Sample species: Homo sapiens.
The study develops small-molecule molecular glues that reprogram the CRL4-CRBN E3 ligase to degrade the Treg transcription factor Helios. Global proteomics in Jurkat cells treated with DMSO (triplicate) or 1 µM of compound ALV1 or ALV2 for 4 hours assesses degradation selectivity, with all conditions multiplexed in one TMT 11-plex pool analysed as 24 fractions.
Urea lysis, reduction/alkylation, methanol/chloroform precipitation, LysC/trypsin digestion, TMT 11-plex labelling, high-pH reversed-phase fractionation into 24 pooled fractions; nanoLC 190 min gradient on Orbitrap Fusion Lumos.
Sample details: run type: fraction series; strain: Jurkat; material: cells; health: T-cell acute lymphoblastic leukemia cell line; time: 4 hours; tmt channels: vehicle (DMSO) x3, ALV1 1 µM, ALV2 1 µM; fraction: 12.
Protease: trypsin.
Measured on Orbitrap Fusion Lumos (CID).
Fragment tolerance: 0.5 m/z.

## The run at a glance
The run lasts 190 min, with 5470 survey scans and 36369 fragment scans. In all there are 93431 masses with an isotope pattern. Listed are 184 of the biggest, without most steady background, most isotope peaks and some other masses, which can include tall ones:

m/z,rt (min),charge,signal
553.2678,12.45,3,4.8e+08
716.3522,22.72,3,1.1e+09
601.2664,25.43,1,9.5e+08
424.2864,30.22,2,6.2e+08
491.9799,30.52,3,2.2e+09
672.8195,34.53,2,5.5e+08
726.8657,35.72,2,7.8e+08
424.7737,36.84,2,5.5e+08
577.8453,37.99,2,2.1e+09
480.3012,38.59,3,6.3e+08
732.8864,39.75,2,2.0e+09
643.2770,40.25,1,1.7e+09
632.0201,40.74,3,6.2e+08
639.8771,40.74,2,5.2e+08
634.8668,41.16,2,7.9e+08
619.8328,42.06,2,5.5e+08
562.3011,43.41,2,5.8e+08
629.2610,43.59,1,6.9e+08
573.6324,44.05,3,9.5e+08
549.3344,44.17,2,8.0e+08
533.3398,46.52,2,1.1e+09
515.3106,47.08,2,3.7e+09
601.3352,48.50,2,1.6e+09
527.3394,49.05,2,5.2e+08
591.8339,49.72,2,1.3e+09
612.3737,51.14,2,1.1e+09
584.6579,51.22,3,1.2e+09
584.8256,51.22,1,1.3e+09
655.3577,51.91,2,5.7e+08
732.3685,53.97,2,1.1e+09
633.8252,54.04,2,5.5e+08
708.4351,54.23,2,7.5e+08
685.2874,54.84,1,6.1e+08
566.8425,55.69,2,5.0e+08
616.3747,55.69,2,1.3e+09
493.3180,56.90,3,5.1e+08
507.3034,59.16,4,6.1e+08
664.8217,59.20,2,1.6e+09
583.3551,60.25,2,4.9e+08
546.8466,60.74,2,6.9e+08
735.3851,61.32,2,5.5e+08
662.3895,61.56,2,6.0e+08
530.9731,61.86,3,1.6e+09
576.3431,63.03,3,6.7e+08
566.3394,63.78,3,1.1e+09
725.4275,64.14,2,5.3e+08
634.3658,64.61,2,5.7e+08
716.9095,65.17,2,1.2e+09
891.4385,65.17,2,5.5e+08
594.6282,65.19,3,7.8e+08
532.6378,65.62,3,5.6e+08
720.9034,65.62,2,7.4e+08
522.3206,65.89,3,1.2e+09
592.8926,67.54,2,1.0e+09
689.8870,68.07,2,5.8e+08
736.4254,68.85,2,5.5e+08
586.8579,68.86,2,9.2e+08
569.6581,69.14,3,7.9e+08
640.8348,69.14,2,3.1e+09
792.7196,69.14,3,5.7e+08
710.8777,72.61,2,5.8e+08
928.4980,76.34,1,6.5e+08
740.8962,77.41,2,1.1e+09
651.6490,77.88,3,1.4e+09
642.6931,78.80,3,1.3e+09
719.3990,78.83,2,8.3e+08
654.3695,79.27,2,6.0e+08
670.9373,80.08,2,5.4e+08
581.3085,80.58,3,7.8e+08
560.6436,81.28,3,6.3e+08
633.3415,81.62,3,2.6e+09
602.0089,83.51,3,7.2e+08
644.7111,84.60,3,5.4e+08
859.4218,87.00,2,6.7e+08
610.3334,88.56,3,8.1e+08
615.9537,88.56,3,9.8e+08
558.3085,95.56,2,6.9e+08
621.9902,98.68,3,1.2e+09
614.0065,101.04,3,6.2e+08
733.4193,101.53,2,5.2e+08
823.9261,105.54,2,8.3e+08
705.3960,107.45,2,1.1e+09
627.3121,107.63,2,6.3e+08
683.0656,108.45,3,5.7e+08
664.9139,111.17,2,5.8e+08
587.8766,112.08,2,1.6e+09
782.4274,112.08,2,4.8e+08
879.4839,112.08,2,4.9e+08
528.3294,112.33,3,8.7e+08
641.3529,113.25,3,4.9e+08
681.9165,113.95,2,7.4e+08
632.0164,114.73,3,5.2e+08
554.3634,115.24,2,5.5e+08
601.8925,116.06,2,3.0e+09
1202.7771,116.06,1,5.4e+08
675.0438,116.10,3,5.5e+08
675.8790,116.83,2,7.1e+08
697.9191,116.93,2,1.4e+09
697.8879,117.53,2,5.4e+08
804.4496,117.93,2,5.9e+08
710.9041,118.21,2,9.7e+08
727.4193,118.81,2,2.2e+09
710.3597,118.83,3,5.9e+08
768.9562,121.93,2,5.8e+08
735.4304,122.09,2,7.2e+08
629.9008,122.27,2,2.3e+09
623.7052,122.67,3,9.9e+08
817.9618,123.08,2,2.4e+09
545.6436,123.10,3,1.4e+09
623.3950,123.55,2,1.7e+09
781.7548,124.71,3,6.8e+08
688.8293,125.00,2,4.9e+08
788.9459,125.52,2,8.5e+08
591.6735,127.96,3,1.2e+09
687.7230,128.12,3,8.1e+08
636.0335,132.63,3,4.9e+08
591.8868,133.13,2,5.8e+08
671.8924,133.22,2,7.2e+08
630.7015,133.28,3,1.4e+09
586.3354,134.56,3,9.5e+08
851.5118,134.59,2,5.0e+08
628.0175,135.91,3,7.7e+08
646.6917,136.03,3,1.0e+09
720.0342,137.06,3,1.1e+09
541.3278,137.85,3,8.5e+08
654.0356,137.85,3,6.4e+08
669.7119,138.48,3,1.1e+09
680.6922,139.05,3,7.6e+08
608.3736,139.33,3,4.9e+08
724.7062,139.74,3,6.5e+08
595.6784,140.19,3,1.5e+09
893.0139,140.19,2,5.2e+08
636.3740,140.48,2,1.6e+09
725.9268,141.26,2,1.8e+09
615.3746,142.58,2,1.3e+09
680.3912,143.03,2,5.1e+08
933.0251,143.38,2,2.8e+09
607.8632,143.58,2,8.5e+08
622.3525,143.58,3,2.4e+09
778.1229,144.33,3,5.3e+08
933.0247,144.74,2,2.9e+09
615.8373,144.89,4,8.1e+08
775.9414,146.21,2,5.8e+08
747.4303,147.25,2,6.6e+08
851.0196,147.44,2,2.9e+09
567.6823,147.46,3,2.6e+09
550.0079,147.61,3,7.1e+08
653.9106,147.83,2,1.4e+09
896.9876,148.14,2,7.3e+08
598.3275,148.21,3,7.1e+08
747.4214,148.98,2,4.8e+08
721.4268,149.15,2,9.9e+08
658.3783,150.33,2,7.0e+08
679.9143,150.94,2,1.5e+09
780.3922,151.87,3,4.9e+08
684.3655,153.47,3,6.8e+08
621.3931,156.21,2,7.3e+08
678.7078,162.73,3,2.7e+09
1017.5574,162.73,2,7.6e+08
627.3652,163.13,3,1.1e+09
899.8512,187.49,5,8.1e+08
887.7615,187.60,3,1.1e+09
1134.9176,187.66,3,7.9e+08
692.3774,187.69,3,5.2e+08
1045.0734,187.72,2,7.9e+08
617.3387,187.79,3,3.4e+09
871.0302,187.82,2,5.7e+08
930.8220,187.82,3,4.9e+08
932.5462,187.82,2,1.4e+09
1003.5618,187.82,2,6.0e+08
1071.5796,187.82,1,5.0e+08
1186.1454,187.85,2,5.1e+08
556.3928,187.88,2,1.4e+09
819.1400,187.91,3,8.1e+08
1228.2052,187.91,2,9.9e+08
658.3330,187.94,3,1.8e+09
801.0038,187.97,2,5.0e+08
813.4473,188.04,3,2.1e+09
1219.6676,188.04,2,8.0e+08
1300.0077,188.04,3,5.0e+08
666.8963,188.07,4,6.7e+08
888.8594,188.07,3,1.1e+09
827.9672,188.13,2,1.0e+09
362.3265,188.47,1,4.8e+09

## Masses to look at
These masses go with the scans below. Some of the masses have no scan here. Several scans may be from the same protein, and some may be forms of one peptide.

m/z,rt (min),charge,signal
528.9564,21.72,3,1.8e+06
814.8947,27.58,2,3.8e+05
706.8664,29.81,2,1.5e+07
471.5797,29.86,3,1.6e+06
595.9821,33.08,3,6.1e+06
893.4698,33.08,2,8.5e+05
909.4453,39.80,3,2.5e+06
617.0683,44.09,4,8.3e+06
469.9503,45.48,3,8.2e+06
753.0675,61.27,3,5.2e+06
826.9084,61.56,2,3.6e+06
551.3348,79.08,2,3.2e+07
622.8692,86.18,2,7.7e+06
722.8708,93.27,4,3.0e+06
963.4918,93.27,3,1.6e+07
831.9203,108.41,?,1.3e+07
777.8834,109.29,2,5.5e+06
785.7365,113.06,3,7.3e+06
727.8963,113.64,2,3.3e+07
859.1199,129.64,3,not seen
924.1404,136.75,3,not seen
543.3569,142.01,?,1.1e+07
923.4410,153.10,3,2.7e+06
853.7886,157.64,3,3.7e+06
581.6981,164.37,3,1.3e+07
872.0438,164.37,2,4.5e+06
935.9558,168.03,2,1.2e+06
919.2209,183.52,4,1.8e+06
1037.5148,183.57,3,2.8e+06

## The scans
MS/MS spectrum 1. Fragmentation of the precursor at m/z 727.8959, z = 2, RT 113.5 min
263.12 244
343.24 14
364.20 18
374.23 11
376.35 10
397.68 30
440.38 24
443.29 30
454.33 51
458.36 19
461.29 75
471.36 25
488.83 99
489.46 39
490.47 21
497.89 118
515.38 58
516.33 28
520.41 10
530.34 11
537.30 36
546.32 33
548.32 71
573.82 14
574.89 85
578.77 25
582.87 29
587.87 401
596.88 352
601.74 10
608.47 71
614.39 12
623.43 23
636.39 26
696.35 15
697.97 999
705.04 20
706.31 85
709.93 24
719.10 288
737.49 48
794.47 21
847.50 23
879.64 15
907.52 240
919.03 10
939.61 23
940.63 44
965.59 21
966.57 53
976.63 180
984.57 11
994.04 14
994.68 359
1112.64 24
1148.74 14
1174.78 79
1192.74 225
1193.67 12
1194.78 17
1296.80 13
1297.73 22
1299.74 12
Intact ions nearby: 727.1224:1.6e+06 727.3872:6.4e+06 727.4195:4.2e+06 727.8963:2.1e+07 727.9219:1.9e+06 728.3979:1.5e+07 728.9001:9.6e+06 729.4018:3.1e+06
Ion assignments: y2 263.12; y3 364.20; y4 461.29; y5 548.32; y8 847.50; y11 1112.64; b3 471.36; b4 608.47; b5 737.49; b6 794.47; b7 907.52; b8 994.68; b8++ 497.89; b9++ 546.32; b10 1192.74; b10++ 596.88; y9-H2O 966.57; b8-H2O 976.63; b8-H2O++ 488.83; b10-H2O 1174.78; b10-H2O++ 587.87; parent-H2O++ 719.10; b10 13C 1193.67
Best candidate: [TMT6plex]-LGAHEGLSPTPF (99%)
From: Transcription factor 12 (TCF12, Q99081)

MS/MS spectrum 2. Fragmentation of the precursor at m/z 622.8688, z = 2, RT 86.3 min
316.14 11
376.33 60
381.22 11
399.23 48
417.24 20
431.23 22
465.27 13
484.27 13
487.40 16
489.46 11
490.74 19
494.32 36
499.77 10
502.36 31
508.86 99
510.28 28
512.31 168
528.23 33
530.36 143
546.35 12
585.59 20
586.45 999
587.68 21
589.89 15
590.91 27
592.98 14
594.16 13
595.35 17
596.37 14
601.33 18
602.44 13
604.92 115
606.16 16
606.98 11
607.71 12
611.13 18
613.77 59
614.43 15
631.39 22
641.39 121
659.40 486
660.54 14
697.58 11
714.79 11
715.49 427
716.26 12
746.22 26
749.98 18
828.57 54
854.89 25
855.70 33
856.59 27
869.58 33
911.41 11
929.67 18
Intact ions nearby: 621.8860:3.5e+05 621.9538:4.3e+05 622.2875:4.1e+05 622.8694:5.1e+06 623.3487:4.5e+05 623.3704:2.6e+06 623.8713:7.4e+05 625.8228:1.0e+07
Ion assignments: no assignments
Best candidate: not identified

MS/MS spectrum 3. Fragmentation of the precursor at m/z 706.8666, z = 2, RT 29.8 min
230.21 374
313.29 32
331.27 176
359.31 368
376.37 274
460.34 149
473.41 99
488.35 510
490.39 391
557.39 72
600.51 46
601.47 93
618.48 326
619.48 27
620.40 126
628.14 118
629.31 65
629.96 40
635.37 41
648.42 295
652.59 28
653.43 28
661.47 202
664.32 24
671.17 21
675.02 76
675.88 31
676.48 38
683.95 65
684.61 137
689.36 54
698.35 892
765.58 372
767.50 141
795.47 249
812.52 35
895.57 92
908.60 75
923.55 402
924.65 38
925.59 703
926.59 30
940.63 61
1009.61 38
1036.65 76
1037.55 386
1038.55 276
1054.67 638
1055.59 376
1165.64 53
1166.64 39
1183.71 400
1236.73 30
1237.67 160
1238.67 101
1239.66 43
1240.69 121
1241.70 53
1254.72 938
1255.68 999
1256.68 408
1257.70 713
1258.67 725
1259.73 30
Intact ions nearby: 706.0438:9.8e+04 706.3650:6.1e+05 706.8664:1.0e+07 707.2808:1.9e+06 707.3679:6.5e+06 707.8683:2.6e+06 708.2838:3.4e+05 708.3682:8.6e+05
Ion assignments: y1 376.37; y2 490.39; y3 618.48; y4 765.58; y5 925.59; y6 1054.67; b1 359.31; b2 488.35; b3 648.42; b4 795.47; b5 923.55; b6 1037.55; y2-NH3 473.41; y3-H2O 600.51; y3-NH3 601.47; y5-NH3 908.60; y6-H2O 1036.65; a1 331.27; a2 460.34; a3 620.40; a4 767.50; a5 895.57; a6 1009.61; parent-H2O++ 698.35; y3 13C 619.48; b5 13C 924.65; y5 13C 926.59; b6 13C 1038.55; y6 13C 1055.59
Best candidate: [TMT6plex]-EEC[Carbamidomethyl]FQNK[TMT6plex] (99%)
From: U3 small nucleolar RNA-associated protein 14 homolog A (UTP14A, Q9BVJ6)

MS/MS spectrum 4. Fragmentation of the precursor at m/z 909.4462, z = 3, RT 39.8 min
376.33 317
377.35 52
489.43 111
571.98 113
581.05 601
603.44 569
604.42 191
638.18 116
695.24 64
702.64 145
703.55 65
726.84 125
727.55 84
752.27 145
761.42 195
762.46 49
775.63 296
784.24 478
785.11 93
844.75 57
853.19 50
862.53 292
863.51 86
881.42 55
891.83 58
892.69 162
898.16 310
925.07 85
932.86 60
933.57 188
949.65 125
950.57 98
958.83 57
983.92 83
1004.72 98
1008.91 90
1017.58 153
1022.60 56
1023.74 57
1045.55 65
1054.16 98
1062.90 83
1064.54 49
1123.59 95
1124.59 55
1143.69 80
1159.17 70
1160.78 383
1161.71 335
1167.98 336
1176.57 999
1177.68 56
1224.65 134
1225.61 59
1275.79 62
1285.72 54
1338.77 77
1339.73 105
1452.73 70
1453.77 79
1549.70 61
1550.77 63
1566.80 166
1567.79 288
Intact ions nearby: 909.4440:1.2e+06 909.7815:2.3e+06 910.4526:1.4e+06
Ion assignments: y1 376.33; y2 489.43; y3 603.44; y4 702.64; y6 949.65; y8 1160.78; y8++ 581.05; y9++ 638.18; y11++ 752.27; y13++ 853.19; y15++ 983.92; b6 761.42; b8 1022.60; b9 1123.59; b10 1224.65; b11 1338.77; b12 1452.73; b12++ 726.84; b13 1566.80; b13++ 784.24; b18++ 1062.90; y7-H2O 1045.55; y8-NH3 1143.69; b13-NH3 1549.70; y5 or b7 862.53; y1 13C 377.35; y3 13C 604.42; y4 13C 703.55; b6 13C 762.46; b9 13C 1124.59; y8 13C 1161.71; b10 13C 1225.61; b12 13C 1453.77; b13-NH3 13C 1550.77
Best candidate: [TMT6plex]-TGNSTATC[Carbamidomethyl]TTNNNPNSC[Carbamidomethyl]VNIK[TMT6plex] (99%)
From: Potassium voltage-gated channel subfamily A member 3 (KCNA3, P22001)

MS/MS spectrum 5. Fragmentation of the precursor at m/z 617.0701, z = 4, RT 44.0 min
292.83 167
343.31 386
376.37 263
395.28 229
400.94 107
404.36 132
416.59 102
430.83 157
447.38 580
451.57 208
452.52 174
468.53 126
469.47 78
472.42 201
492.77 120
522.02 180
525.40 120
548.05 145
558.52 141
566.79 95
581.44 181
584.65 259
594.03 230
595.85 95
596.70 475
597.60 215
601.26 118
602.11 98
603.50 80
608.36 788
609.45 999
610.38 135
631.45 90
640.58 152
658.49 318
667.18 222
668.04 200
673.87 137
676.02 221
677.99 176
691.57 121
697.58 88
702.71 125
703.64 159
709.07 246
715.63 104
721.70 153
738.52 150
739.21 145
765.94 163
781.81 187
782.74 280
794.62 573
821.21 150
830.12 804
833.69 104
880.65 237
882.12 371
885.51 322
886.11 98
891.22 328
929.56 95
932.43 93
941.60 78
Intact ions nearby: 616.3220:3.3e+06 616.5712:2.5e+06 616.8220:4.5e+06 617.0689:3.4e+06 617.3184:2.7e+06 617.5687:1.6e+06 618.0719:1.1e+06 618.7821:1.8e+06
Ion assignments: y1 376.37; y2 447.38; y5++ 400.94; y6 929.56; y7++ 558.52; y8++ 594.03; y9++ 658.49; y10++ 709.07; y11++ 765.94; y12++ 794.62; y13++ 830.12; y14++ 880.65; b1 343.31; b2 472.42; b3 609.45; b5++ 404.36; b7++ 468.53; b8++ 525.40; b10++ 640.58; b11++ 676.02; b13++ 833.69; b14++ 891.22; b15++ 941.60; b14-H2O++ 882.12; a3 581.44; b3 13C 610.38
Best candidate: [TMT6plex]-IEHPTAGNTEAWEDTHAK[TMT6plex] (99%)
From: Neurofibromin (NF1, P21359)

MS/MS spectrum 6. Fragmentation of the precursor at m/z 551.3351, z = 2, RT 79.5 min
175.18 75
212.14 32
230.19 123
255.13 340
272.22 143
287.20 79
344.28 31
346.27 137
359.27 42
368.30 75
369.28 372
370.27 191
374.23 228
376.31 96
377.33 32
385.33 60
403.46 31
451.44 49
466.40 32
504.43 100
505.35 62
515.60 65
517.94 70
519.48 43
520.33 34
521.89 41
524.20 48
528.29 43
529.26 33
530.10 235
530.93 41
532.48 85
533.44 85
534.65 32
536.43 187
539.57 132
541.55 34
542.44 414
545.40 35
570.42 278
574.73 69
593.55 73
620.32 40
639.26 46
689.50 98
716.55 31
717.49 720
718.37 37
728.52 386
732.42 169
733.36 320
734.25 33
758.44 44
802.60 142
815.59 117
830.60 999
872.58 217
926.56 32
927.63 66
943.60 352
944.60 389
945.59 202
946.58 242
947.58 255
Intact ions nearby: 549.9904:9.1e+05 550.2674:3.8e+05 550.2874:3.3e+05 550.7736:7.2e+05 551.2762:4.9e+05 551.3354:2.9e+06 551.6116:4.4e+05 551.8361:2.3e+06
Ion assignments: y1 175.18; y2 272.22; y3 385.33; y4 532.48; y6 728.52; y7 815.59; b1 287.20; b2 374.23; b4 570.42; b5 717.49; b6 830.60; b7 927.63; y3-NH3 368.30; a2 346.27; a5 689.50; a6 802.60; parent-H2O++ 542.44; b5 13C 718.37
Best candidate: [TMT6plex]-GSPVFLPR (99%)
From: Cyclin-dependent kinase 12 (CDK12, Q9NYV4)

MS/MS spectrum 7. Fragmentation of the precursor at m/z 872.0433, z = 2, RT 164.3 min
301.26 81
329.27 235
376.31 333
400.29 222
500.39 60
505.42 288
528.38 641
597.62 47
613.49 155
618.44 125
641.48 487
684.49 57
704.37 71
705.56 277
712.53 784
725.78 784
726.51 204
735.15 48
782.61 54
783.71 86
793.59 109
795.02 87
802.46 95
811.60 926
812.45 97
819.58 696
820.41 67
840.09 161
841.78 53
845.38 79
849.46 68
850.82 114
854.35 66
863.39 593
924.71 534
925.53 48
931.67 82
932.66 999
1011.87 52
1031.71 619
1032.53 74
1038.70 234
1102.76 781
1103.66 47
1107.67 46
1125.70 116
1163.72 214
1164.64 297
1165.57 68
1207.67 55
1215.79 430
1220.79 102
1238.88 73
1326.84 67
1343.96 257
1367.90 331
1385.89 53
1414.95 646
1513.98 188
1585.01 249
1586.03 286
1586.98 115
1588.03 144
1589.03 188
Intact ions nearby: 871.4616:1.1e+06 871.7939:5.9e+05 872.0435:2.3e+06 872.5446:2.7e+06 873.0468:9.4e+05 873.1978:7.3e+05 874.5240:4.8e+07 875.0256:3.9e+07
Ion assignments: y1 376.31; y2 505.42; y3 618.44; y4 705.56; y5 819.58; y6 932.66; y7 1031.71; y8 1102.76; y9 1215.79; y10 1343.96; y11 1414.95; b1 329.27; b2 400.29; b3 528.38; b4 641.48; b5 712.53; b6 811.60; b7 924.71; b8 1038.70; b9 1125.70; b10 1238.88; b11 1367.90; y5-NH3 802.46; y10-NH3 1326.84; b6-H2O 793.59; b9-H2O 1107.67; b10-H2O 1220.79; a1 301.26; a3 500.39; a4 613.49; a5 684.49; parent-H2O++ 863.39; b6 13C 812.45; y5 13C 820.41; b7 13C 925.53; y7 13C 1032.53; y8 13C 1103.66
Best candidate: [TMT6plex]-VAQLAVINSLEK[TMT6plex] (99%)
From: Neurofibromin (NF1, P21359)

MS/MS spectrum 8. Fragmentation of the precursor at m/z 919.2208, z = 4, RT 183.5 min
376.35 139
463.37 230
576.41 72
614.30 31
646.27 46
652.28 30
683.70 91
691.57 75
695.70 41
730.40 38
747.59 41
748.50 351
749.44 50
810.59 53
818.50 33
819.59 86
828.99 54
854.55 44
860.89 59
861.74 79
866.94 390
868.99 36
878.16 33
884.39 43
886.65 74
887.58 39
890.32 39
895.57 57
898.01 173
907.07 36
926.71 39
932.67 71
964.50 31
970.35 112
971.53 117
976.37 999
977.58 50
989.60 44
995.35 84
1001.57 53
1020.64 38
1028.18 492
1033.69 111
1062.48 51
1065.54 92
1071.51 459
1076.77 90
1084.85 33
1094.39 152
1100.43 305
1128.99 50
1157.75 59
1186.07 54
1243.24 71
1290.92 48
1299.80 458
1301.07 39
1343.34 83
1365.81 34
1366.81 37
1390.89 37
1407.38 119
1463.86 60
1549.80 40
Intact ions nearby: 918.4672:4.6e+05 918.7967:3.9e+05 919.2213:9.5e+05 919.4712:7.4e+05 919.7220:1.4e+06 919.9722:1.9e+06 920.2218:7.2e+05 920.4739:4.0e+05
Ion assignments: y1 376.35; y2 463.37; y3 576.41; y4 691.57; y5 748.50; y7 989.60; y8 1076.77; y13++ 810.59; y14++ 866.94; b15++ 971.53; b16++ 1028.18; b17++ 1071.51; b19++ 1186.07; b20++ 1243.24; b21++ 1299.80; b22++ 1343.34; b23++ 1407.38; b24++ 1463.86; b26++ 1549.80; y5-H2O 730.40; y5 13C 749.44
Best candidate: [TMT6plex]-AMEQINSC[Carbamidomethyl]TALQHLDLSDNNISQIGDLSK[TMT6plex] (99%)
From: Centrosomal protein of 97 kDa (CEP97, Q8IW35)

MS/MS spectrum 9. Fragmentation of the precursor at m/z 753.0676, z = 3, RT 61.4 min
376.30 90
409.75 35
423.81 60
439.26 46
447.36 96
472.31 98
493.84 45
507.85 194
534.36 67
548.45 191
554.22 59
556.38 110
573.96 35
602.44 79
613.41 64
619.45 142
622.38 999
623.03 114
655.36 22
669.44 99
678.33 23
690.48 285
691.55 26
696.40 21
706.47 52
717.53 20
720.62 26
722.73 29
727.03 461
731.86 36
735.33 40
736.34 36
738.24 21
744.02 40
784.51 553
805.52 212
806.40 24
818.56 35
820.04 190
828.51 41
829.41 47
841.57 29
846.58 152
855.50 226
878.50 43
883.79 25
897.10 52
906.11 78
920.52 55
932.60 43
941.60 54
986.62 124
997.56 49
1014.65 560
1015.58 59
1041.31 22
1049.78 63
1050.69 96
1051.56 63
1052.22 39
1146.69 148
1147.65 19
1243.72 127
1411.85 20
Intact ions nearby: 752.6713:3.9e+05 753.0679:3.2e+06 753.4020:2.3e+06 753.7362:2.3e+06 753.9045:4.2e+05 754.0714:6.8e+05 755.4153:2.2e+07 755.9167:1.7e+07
Ion assignments: y1 376.30; y2 447.36; y3 548.45; y4 619.45; y5 690.48; y6 805.52; y7 920.52; y9 1146.69; y9++ 573.96; y10 1243.72; y10++ 622.38; y12 1411.85; y12++ 706.47; b5 846.58; b5++ 423.81; b6++ 472.31; b7 1014.65; b7++ 507.85; b8++ 556.38; b10++ 669.44; b11++ 727.03; b12++ 784.51; b14++ 855.50; b15++ 906.11; b16++ 941.60; y10-H2O++ 613.41; b7-NH3 997.56; a5 818.56; a7 986.62; y5 13C 691.55; y6 13C 806.40; b7 13C 1015.58; y9 13C 1147.65
Best candidate: [TMT6plex]-RSEPFPAPPEDDAATAK[TMT6plex] (99%)
From: Katanin p80 WD40 repeat-containing subunit B1 (KATNB1, Q9BVA0)

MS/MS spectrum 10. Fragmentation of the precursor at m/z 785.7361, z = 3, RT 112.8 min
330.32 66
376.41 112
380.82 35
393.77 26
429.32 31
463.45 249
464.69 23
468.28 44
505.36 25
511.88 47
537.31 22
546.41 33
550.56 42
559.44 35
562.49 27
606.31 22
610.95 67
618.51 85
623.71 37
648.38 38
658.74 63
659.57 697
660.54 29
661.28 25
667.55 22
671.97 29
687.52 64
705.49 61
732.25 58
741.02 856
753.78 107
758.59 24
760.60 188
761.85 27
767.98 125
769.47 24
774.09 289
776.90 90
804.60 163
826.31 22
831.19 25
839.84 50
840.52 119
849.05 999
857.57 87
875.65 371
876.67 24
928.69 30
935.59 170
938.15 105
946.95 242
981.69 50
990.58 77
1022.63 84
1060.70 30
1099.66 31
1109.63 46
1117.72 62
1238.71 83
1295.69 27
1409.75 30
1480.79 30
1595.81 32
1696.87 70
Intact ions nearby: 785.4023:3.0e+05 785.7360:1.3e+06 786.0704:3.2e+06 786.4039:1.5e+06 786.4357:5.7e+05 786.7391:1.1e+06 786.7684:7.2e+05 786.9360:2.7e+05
Ion assignments: y1 376.41; y2 463.45; y3 562.49; y4 659.57; y4++ 330.32; y5 760.60; y6 875.65; y8 1060.70; y9 1117.72; y9++ 559.44; y11++ 667.55; y14++ 826.31; b3 505.36; b4 618.51; b6 804.60; b7 935.59; b8 1022.63; b9 1109.63; b10 1238.71; b11 1295.69; b11++ 648.38; b12 1409.75; b13 1480.79; b13++ 741.02; b14 1595.81; b15 1696.87; b15++ 849.05; b17++ 946.95; b18++ 990.58; y6-H2O 857.57; y7-H2O 928.69; y9-H2O++ 550.56; b5-H2O 687.52; b9-H2O++ 546.41; b10-H2O++ 610.95; b17-H2O++ 938.15; b18-H2O++ 981.69; y4 13C 660.54; y6 13C 876.67
Best candidate: [TMT6plex]-GSMISVMSSEGNADTPVSK[TMT6plex] (99%)
From: Neurofibromin (NF1, P21359)

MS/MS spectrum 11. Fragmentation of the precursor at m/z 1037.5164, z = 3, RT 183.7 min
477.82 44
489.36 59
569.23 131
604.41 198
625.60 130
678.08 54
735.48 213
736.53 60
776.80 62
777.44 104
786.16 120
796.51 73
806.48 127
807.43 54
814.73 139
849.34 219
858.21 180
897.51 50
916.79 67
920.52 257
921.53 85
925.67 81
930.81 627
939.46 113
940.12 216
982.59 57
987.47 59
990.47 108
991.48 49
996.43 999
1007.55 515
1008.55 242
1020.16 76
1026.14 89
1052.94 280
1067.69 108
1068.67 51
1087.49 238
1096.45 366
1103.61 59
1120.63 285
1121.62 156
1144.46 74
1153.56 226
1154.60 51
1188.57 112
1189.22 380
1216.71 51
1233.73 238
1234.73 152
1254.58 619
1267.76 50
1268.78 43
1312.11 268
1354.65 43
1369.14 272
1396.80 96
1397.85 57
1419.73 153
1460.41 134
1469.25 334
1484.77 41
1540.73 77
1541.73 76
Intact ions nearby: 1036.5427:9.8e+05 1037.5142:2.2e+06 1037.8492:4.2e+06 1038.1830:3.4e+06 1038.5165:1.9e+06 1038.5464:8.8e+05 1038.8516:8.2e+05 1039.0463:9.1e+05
Ion assignments: y4 489.36; y5 604.41; y6 735.48; y7 806.48; y8 920.52; y9 1007.55; y10 1120.63; y11 1233.73; y12 1396.80; y14 1540.73; b6 796.51; b7 897.51; b8++ 477.82; b9 1067.69; b11 1267.76; b12++ 678.08; b14++ 786.16; b15++ 814.73; b16++ 858.21; b17++ 939.46; b18++ 996.43; b19++ 1052.94; b20++ 1096.45; b21++ 1153.56; b22++ 1188.57; b23++ 1254.58; b24++ 1312.11; b25++ 1369.14; y9-NH3 990.47; y10-NH3 1103.61; y11-NH3 1216.71; b17-H2O++ 930.81; y6 13C 736.53; y7 13C 807.43; y8 13C 921.53; y9-NH3 13C 991.48; y9 13C 1008.55; b9 13C 1068.67; y10 13C 1121.62; y11 13C 1234.73; b11 13C 1268.78; y12 13C 1397.85; y14 13C 1541.73
Best candidate: [TMT6plex]-GHADSVTGLSLSSEGSYLLSNAMDNTVR (99%)
From: U5 small nuclear ribonucleoprotein 40 kDa protein (SNRNP40, Q96DI7)

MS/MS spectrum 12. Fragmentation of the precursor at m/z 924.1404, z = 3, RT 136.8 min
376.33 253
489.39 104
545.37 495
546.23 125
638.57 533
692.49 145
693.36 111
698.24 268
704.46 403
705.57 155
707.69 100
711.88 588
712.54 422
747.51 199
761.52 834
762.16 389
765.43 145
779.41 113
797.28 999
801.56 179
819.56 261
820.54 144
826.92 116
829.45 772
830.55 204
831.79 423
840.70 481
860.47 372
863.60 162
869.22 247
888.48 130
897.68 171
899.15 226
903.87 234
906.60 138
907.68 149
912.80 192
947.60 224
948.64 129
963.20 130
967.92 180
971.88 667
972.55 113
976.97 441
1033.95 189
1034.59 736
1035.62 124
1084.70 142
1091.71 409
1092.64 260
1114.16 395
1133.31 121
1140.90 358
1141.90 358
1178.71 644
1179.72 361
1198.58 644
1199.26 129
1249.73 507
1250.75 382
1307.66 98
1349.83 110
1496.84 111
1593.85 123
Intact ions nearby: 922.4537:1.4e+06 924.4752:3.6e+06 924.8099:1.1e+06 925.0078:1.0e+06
Ion assignments: y1 376.33; y2 489.39; y4 704.46; y5 819.56; y6 947.60; y7 1034.59; y8 1091.71; y9 1178.71; y10 1249.73; y16++ 971.88; b3 545.37; b4 692.49; b5 829.45; b9++ 638.57; b10++ 711.88; b11++ 761.52; b12++ 797.28; b13++ 840.70; b14++ 869.22; b15++ 912.80; b16++ 976.97; b17++ 1033.95; b18++ 1084.70; b19++ 1141.90; y5-H2O 801.56; b3 13C 546.23; y4 13C 705.57; y5 13C 820.54; b5 13C 830.55; y6 13C 948.64; y7 13C 1035.62; y8 13C 1092.64; y9 13C 1179.72; y10 13C 1250.75
Best candidate: [TMT6plex]-SLDFHPYGEFVASGSQDTNIK[TMT6plex] (99%)
From: Katanin p80 WD40 repeat-containing subunit B1 (KATNB1, Q9BVA0)

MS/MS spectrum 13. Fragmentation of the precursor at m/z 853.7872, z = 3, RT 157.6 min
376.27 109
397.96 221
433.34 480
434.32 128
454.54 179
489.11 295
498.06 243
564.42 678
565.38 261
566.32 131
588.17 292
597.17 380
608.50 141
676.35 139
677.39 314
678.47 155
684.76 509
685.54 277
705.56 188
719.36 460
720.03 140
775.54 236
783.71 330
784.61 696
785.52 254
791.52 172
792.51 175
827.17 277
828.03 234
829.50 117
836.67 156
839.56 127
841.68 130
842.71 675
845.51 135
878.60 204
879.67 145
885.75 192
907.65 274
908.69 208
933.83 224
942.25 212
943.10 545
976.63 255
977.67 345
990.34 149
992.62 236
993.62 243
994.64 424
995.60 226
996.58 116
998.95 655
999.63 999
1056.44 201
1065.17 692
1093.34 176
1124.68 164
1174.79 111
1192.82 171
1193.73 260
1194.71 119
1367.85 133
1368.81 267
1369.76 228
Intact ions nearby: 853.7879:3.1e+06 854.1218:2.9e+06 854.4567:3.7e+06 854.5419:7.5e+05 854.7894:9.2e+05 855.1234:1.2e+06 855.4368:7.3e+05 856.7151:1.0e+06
Compared with scan 1, this peptide measures about 1104.56 Da heavier. Shared peaks include that scan's b4, b7, b8, b8++, b10 and b10++. Shifted by that mass: that scan's y2 to 1367.85 (y10 here).
Ion assignments: y1 376.27; y2 433.34; y3 564.42; y4 677.39; y5 791.52; y6 878.60; y7 992.62; y10 1367.85; y10++ 684.76; y12++ 783.71; y13++ 827.17; b4 608.50; b6++ 397.96; b7 907.65; b7++ 454.54; b8 994.64; b8++ 498.06; b10 1192.82; b10++ 597.17; b12++ 719.36; b13++ 784.61; b14++ 841.68; b16++ 942.25; b17++ 998.95; b8-H2O or y16++ 976.63; y2 13C 434.32; y3 13C 565.38; y4 13C 678.47; y6 13C 879.67; b8 13C 995.60
Best candidate: [TMT6plex]-LGAHEGLSPTPFMNSNLMGK[TMT6plex] (99%)
From: Transcription factor 12 (TCF12, Q99081)

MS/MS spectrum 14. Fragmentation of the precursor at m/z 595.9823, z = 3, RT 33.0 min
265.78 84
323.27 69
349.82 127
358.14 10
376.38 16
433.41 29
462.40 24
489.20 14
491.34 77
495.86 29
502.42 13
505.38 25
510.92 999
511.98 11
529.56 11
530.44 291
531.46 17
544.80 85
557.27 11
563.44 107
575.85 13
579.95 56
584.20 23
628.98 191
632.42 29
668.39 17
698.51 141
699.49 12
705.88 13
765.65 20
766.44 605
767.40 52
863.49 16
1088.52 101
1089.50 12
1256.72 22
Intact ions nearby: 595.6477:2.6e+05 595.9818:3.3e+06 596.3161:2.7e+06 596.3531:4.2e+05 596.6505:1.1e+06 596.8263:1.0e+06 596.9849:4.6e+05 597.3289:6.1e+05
Ion assignments: y1 376.38; y2 433.41; y3 530.44; y3++ 265.78; y5 698.51; y5++ 349.82; y7++ 462.40; y8++ 510.92; b5 766.44; b6 863.49; b8 1088.52; b8++ 544.80; b10 1256.72; b10++ 628.98; b8-H3PO4++ 495.86; b10-H3PO4++ 579.95; parent-H3PO4+++ 563.44; y3 13C 531.46; y5 13C 699.49; b5 13C 767.40; b8 13C 1089.50
Best candidate: [TMT6plex]-NSS[Phospho]PAPPQPAPGK[TMT6plex] (98%)
From: Cyclin-dependent kinase 12 (CDK12, Q9NYV4)

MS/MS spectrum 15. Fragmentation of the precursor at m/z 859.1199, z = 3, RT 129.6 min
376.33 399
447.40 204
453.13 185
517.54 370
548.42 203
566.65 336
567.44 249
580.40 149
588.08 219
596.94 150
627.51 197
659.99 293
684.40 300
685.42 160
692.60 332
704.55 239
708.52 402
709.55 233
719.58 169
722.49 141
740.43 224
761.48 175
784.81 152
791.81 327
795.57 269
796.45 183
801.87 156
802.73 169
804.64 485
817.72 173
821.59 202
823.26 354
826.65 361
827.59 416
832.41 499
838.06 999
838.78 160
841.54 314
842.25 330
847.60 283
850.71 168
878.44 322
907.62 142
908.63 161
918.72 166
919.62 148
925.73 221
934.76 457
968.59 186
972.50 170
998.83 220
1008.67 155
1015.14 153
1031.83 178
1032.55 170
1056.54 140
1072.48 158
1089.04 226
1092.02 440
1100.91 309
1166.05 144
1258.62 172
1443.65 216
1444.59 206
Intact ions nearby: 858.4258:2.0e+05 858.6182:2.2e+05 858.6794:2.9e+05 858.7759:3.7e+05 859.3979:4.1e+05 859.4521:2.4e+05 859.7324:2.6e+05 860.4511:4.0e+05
Against scan 13, this peptide measures about 16.00 Da heavier. Shared peaks include scan 13's b7, b10++, b13++, b14++, b17++ and y1. Moved by the same mass, divided by the ion's charge: scan 13's y3 to 580.40, y7 to 1008.67, y10++ to 692.60, y12++ to 791.81.
Ion assignments: y1 376.33; y3 580.40; y7 1008.67; y10++ 692.60; y12++ 791.81; y18++ 1089.04; b7 907.62; b10++ 596.94; b13++ 784.81; b14++ 841.54; b17++ 998.83; b18++ 1072.48; b19++ 1100.91; b10-H2O++ 588.08; b14-H2O++ 832.41
Best candidate: [TMT6plex]-LGAHEGLSPTPFMNSNLM[Oxidation]GK[TMT6plex] (90%)
From: Transcription factor 12 (TCF12, Q99081)

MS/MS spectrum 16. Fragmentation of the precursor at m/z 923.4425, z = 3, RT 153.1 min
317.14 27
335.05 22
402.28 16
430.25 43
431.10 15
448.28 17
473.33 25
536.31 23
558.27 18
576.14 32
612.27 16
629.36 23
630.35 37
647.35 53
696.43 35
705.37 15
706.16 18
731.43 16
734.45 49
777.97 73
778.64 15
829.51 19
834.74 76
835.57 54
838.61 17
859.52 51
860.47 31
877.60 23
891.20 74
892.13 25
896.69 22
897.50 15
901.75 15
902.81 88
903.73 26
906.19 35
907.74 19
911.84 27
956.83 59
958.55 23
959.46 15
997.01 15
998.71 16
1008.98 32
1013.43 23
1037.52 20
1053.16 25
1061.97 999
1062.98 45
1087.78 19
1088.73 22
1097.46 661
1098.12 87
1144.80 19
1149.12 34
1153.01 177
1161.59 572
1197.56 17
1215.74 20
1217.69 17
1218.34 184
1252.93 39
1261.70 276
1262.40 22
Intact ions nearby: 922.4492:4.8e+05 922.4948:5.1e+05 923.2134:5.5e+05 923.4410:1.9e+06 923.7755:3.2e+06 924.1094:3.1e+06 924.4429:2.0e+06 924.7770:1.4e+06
Ion assignments: y2 536.31; y3 696.43; y4 859.52; y5 958.55; y10++ 734.45; y11++ 777.97; y12++ 834.74; y13++ 891.20; y14++ 956.83; y16++ 1061.97; y17++ 1097.46; b3 335.05; b5 576.14; b6 647.35; b17++ 906.19; y18-NH3++ 1153.01; b3-H2O 317.14; b6-H2O 629.36; b6-NH3 630.35; y4 13C 860.47; y5 13C 959.46
Best candidate: C[Carbamidomethyl]SSLQAPIMLLSGHEGEVYC[Carbamidomethyl]C[Carbamidomethyl]K[TMT6plex] (99%)
From: U5 small nuclear ribonucleoprotein 40 kDa protein (SNRNP40, Q96DI7)

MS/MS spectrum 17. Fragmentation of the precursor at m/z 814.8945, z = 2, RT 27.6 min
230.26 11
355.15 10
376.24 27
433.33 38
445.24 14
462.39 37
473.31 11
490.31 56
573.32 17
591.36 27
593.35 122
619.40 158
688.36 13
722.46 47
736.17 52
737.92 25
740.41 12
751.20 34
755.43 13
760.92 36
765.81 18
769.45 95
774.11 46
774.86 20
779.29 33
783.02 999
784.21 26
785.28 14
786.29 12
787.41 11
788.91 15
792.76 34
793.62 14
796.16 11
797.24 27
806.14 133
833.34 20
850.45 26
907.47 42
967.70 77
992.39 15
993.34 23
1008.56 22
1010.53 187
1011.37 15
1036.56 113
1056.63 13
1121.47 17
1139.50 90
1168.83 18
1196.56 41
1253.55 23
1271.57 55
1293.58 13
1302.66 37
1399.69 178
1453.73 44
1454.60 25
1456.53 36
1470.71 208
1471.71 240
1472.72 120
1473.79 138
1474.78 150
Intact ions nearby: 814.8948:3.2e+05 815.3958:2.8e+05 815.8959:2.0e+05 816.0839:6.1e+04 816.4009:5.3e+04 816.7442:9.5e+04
Ion assignments: y1 376.24; y2 433.33; y3 593.35; y4 722.46; y5 850.45; y6 1010.53; y7 1139.50; y8 1302.66; b2 490.31; b3 619.40; b4 779.29; b5 907.47; b6 1036.56; b7 1196.56; b8 1253.55; a2 462.39; a3 591.36; a6 1008.56; parent-H2O++ 806.14; y6 13C 1011.37
Best candidate: [TMT6plex]-PYEC[Carbamidomethyl]QEC[Carbamidomethyl]GK[TMT6plex] (99%)
From: Zinc finger protein 136 (ZNF136, P52737) (or a close relative)

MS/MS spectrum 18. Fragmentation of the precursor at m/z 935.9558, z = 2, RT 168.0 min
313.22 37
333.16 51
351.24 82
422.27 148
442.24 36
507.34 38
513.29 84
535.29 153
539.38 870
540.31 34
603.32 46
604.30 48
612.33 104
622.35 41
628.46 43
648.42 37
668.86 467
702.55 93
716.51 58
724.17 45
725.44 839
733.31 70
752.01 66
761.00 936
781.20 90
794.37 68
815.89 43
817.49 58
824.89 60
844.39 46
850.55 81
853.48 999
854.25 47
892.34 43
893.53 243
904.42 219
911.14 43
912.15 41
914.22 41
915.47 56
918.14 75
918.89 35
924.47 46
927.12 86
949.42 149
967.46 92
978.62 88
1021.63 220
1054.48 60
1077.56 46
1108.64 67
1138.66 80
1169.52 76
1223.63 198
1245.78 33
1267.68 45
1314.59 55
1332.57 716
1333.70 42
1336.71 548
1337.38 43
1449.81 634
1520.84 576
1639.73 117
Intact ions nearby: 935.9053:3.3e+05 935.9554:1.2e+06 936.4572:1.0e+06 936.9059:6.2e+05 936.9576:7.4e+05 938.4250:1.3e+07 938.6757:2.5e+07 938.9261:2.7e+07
Ion assignments: y3 351.24; y4 422.27; y5 535.29; y6 648.42; y8 850.55; y9 978.62; y10 1077.56; b2 507.34; b3 622.35; b5 794.37; b6 893.53; b7 1021.63; b8 1108.64; b9 1223.63; b10 1336.71; b11 1449.81; b12 1520.84; y3-H2O 333.16; b3-H2O 604.30; parent-H2O++ 927.12
Best candidate: [TMT6plex]-NYDGDVQSDILAQGF (99%)
From: Isocitrate dehydrogenase [NADP], mitochondrial (IDH2, P48735)

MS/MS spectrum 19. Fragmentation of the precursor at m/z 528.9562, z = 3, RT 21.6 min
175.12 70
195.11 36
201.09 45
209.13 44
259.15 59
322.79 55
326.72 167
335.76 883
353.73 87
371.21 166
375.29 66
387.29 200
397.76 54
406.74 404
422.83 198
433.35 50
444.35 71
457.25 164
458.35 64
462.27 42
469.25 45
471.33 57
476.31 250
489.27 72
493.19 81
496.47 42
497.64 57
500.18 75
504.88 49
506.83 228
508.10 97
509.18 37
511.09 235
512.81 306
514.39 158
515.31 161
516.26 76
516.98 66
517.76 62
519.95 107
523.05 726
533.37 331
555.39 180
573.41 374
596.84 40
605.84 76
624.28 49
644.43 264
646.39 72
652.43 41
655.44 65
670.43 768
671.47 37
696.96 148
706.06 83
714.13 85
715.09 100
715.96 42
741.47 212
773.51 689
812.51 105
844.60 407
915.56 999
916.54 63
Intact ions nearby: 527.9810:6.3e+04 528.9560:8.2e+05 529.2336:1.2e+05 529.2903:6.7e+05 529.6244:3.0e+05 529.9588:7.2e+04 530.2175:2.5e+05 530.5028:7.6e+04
Ion assignments: y1 175.12; y3 375.29; y4 476.31; y5 533.37; y6 670.43; y6++ 335.76; y7 741.47; y7++ 371.21; y8 812.51; y8++ 406.74; y9++ 471.33; y10++ 506.83; b2 444.35; b3 573.41; b4 644.43; b5 773.51; b5++ 387.29; b6 844.60; b6++ 422.83; b7 915.56; b10++ 605.84; b11++ 655.44; b12++ 706.06; y5-H2O 515.31; y6-H2O 652.43; y6-H2O++ 326.72; b12-H2O++ 696.96; b9++ or b3-H2O 555.39; parent-H2O+++ 523.05; y6 13C 671.47; b7 13C 916.54
Best candidate: [TMT6plex]-TIEAEAAHGTVTR (99%)
From: Isocitrate dehydrogenase [NADP], mitochondrial (IDH2, P48735)

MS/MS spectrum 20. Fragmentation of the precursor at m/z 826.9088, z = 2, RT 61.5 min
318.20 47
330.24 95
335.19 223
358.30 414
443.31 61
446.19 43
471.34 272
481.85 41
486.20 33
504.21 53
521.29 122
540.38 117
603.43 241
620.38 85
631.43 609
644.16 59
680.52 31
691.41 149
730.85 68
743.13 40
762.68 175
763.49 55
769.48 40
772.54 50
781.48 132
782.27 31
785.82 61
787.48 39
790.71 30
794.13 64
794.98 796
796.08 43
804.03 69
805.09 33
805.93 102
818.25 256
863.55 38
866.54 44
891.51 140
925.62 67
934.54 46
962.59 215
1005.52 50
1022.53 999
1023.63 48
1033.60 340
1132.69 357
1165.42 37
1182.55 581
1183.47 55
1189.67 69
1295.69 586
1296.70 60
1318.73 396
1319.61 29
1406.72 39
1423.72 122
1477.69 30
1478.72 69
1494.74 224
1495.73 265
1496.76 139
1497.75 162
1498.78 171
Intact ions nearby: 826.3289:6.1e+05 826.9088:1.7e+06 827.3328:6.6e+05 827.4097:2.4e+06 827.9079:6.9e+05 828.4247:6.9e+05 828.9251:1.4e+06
Ion assignments: y2 335.19; y4 521.29; y5 620.38; y6 691.41; y8 925.62; y9 1022.53; y10 1182.55; y11 1295.69; b1 358.30; b2 471.34; b3 631.43; b5 891.51; b6 962.59; b7 1033.60; b8 1132.69; b9 1189.67; b10 1318.73; b11 1478.72; y2-NH3 318.20; y3-H2O 446.19; y4-NH3 504.21; a1 330.24; a2 443.31; a3 603.43; a5 863.55; a6 934.54; parent-H2O++ 818.25; y9 13C 1023.63; y10 13C 1183.47; y11 13C 1296.70; b10 13C 1319.61
Best candidate: [TMT6plex]-QLC[Carbamidomethyl]PYAAVGEC[Carbamidomethyl]R (99%)
From: E3 ubiquitin-protein ligase makorin-1 (MKRN1, Q9UHC7)

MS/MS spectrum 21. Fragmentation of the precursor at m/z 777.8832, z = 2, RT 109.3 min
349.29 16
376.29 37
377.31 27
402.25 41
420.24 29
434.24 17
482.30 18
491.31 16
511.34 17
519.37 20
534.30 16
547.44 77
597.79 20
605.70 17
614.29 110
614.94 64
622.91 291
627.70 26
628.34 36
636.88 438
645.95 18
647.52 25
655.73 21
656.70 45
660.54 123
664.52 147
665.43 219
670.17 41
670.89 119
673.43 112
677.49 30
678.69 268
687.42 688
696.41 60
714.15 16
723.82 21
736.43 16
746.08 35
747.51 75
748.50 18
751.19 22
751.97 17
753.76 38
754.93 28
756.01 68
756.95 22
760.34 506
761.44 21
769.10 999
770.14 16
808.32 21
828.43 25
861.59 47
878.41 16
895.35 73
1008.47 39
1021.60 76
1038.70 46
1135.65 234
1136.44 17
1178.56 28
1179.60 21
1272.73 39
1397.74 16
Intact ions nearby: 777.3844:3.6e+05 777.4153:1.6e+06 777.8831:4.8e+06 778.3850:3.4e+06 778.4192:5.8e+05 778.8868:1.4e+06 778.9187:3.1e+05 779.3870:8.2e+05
Ion assignments: y3 420.24; y4 534.30; y6 808.32; y7 895.35; y8 1008.47; y10 1178.56; b1 377.31; b3 547.44; b4 660.54; b5 747.51; b6 861.59; b7 1021.60; b8 1135.65; b9 1272.73; b9++ 636.88; b10++ 687.42; y3-H2O 402.25; a1 349.29; a3 519.37; parent-H2O++ 769.10; b5 13C 748.50; y10 13C 1179.60
Best candidate: [TMT6plex]-FGILSNC[Carbamidomethyl]NHTY (99%)
From: E3 ubiquitin-protein ligase makorin-1 (MKRN1, Q9UHC7) (or a close relative)

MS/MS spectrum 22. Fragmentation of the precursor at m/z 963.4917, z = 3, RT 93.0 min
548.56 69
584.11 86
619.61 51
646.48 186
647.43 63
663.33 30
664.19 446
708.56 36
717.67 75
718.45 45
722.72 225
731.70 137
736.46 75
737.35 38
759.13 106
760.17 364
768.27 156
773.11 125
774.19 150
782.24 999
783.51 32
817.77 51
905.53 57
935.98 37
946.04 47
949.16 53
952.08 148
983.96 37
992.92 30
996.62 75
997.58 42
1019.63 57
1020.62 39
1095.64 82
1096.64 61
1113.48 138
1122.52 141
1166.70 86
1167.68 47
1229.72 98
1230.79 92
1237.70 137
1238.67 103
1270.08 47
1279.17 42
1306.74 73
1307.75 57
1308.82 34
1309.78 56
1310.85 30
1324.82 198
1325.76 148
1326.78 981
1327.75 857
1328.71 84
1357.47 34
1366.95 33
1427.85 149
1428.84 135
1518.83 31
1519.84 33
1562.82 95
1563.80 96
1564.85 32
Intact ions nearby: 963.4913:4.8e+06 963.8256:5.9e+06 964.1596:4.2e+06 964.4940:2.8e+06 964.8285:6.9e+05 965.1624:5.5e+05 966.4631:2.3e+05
Ion assignments: y6 646.48; y9 905.53; y12 1229.72; y13 1326.78; y13++ 664.19; y14 1427.85; b6 736.46; b8 996.62; b9 1095.64; b10 1166.70; b10++ 584.11; b11 1237.70; b12 1324.82; b13++ 731.70; b14 1562.82; b14++ 782.24; b21++ 1122.52; y13-NH3 1309.78; y15-H2O++ 774.19; b12-H2O 1306.74; b13-H2O++ 722.72; b14-H2O++ 773.11; y6 13C 647.43; b6 13C 737.35; b8 13C 997.58; b9 13C 1096.64; b10 13C 1167.68; y12 13C 1230.79; b11 13C 1238.67; b12-H2O 13C 1307.75; y13-NH3 13C 1310.85; b12 13C 1325.76; y13 13C 1327.75; y14 13C 1428.84; b14 13C 1563.80
Best candidate: [TMT6plex]-GSTSSSPYVAASHTPPINGSDSILGTR (99%)
From: Transcription factor 12 (TCF12, Q99081)

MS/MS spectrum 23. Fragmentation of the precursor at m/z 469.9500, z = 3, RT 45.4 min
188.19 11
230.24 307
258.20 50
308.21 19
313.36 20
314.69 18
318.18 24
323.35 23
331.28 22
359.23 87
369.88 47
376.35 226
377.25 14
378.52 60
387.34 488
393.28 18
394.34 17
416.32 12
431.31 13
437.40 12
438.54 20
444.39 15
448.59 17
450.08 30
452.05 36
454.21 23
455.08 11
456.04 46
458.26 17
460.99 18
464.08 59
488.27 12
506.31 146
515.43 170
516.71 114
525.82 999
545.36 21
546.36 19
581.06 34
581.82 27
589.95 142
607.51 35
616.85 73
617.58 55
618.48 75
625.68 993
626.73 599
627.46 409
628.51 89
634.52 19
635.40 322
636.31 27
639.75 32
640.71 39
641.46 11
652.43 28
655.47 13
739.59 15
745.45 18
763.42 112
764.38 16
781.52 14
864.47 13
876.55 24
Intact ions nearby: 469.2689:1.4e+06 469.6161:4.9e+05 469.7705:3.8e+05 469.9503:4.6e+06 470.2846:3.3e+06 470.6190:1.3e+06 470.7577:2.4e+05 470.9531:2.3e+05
Ion assignments: y1 376.35; y3++ 323.35; y4++ 387.34; y5++ 452.05; y6++ 525.82; b1 359.23; b2 506.31; b3 635.40; b4 763.42; b5 876.55; y2-NH3 515.43; y3-H2O 627.46; a1 331.28; b6++ or y6-H2O++ 516.71; y1 13C 377.25; b3 13C 636.31; b4 13C 764.38
Best candidate: [TMT6plex]-EFEQLRK[TMT6plex] (99%)
From: U3 small nucleolar RNA-associated protein 14 homolog A (UTP14A, Q9BVJ6)

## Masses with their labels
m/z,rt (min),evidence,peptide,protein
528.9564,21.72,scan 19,[TMT6plex]-TIEAEAAHGTVTR,IDH2
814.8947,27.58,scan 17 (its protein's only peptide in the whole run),[TMT6plex]-PYEC[Carbamidomethyl]QEC[Carbamidomethyl]GK[TMT6plex],ZNF136 (or a close relative) (rests on one peptide)
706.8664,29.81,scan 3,[TMT6plex]-EEC[Carbamidomethyl]FQNK[TMT6plex],UTP14A
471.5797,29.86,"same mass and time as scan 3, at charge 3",[TMT6plex]-EEC[Carbamidomethyl]FQNK[TMT6plex],UTP14A
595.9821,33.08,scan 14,[TMT6plex]-NSS[Phospho]PAPPQPAPGK[TMT6plex],CDK12
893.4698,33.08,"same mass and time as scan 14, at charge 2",[TMT6plex]-NSS[Phospho]PAPPQPAPGK[TMT6plex],CDK12
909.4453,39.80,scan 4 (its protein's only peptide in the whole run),[TMT6plex]-TGNSTATC[Carbamidomethyl]TTNNNPNSC[Carbamidomethyl]VNIK[TMT6plex],KCNA3 (rests on one peptide)
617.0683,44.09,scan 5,[TMT6plex]-IEHPTAGNTEAWEDTHAK[TMT6plex],NF1
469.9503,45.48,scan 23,[TMT6plex]-EFEQLRK[TMT6plex],UTP14A
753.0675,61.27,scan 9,[TMT6plex]-RSEPFPAPPEDDAATAK[TMT6plex],KATNB1
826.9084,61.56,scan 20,[TMT6plex]-QLC[Carbamidomethyl]PYAAVGEC[Carbamidomethyl]R,MKRN1
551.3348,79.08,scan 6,[TMT6plex]-GSPVFLPR,CDK12
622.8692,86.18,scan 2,not assigned,-
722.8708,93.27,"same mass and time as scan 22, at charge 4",[TMT6plex]-GSTSSSPYVAASHTPPINGSDSILGTR,TCF12
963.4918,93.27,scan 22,[TMT6plex]-GSTSSSPYVAASHTPPINGSDSILGTR,TCF12
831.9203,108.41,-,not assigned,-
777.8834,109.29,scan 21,[TMT6plex]-FGILSNC[Carbamidomethyl]NHTY,MKRN1 (or a close relative)
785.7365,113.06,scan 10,[TMT6plex]-GSMISVMSSEGNADTPVSK[TMT6plex],NF1
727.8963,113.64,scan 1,[TMT6plex]-LGAHEGLSPTPF,TCF12
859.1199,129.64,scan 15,[TMT6plex]-LGAHEGLSPTPFMNSNLM[Oxidation]GK[TMT6plex],TCF12
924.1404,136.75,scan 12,[TMT6plex]-SLDFHPYGEFVASGSQDTNIK[TMT6plex],KATNB1
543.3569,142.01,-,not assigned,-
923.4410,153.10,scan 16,C[Carbamidomethyl]SSLQAPIMLLSGHEGEVYC[Carbamidomethyl]C[Carbamidomethyl]K[TMT6plex],SNRNP40
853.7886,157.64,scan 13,[TMT6plex]-LGAHEGLSPTPFMNSNLMGK[TMT6plex],TCF12
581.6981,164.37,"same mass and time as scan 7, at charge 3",[TMT6plex]-VAQLAVINSLEK[TMT6plex],NF1
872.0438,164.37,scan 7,[TMT6plex]-VAQLAVINSLEK[TMT6plex],NF1
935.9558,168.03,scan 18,[TMT6plex]-NYDGDVQSDILAQGF,IDH2
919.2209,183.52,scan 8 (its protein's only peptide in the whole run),[TMT6plex]-AMEQINSC[Carbamidomethyl]TALQHLDLSDNNISQIGDLSK[TMT6plex],CEP97 (rests on one peptide)
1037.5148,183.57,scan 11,[TMT6plex]-GHADSVTGLSLSSEGSYLLSNAMDNTVR,SNRNP40

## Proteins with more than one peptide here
- Scans 1, 13, 15 and 22: 3 peptides of Transcription factor 12 (TCF12, Q99081). These scans cover residues 91-110 and 300-326 of its 682 residues.
- Scans 3 and 23: 2 peptides of U3 small nucleolar RNA-associated protein 14 homolog A (UTP14A, Q9BVJ6). These scans cover residues 267-273 and 520-526 of its 771 residues.
- Scans 5, 7 and 10: 3 peptides of Neurofibromin (NF1, P21359). These scans cover residues 207-218, 766-783 and 875-893 of its 2839 residues.
- Scans 6 and 14: 2 peptides of Cyclin-dependent kinase 12 (CDK12, Q9NYV4). These scans cover residues 422-429 and 1081-1093 of its 1490 residues.
- Scans 9 and 12: 2 peptides of Katanin p80 WD40 repeat-containing subunit B1 (KATNB1, Q9BVA0). These scans cover residues 110-130 and 399-415 of its 655 residues.
- Scans 11 and 16: 2 peptides of U5 small nuclear ribonucleoprotein 40 kDa protein (SNRNP40, Q96DI7). These scans cover residues 52-73 and 233-260 of its 357 residues.
- Scans 18 and 19: 2 peptides of Isocitrate dehydrogenase [NADP], mitochondrial (IDH2, P48735). These scans cover residues 310-324 and 341-353 of its 452 residues.
- Scans 20 and 21: 2 peptides of E3 ubiquitin-protein ligase makorin-1 (MKRN1, Q9UHC7). These scans cover residues 212-223 and 299-309 of its 482 residues. 1 of the peptides could also come from a close relative.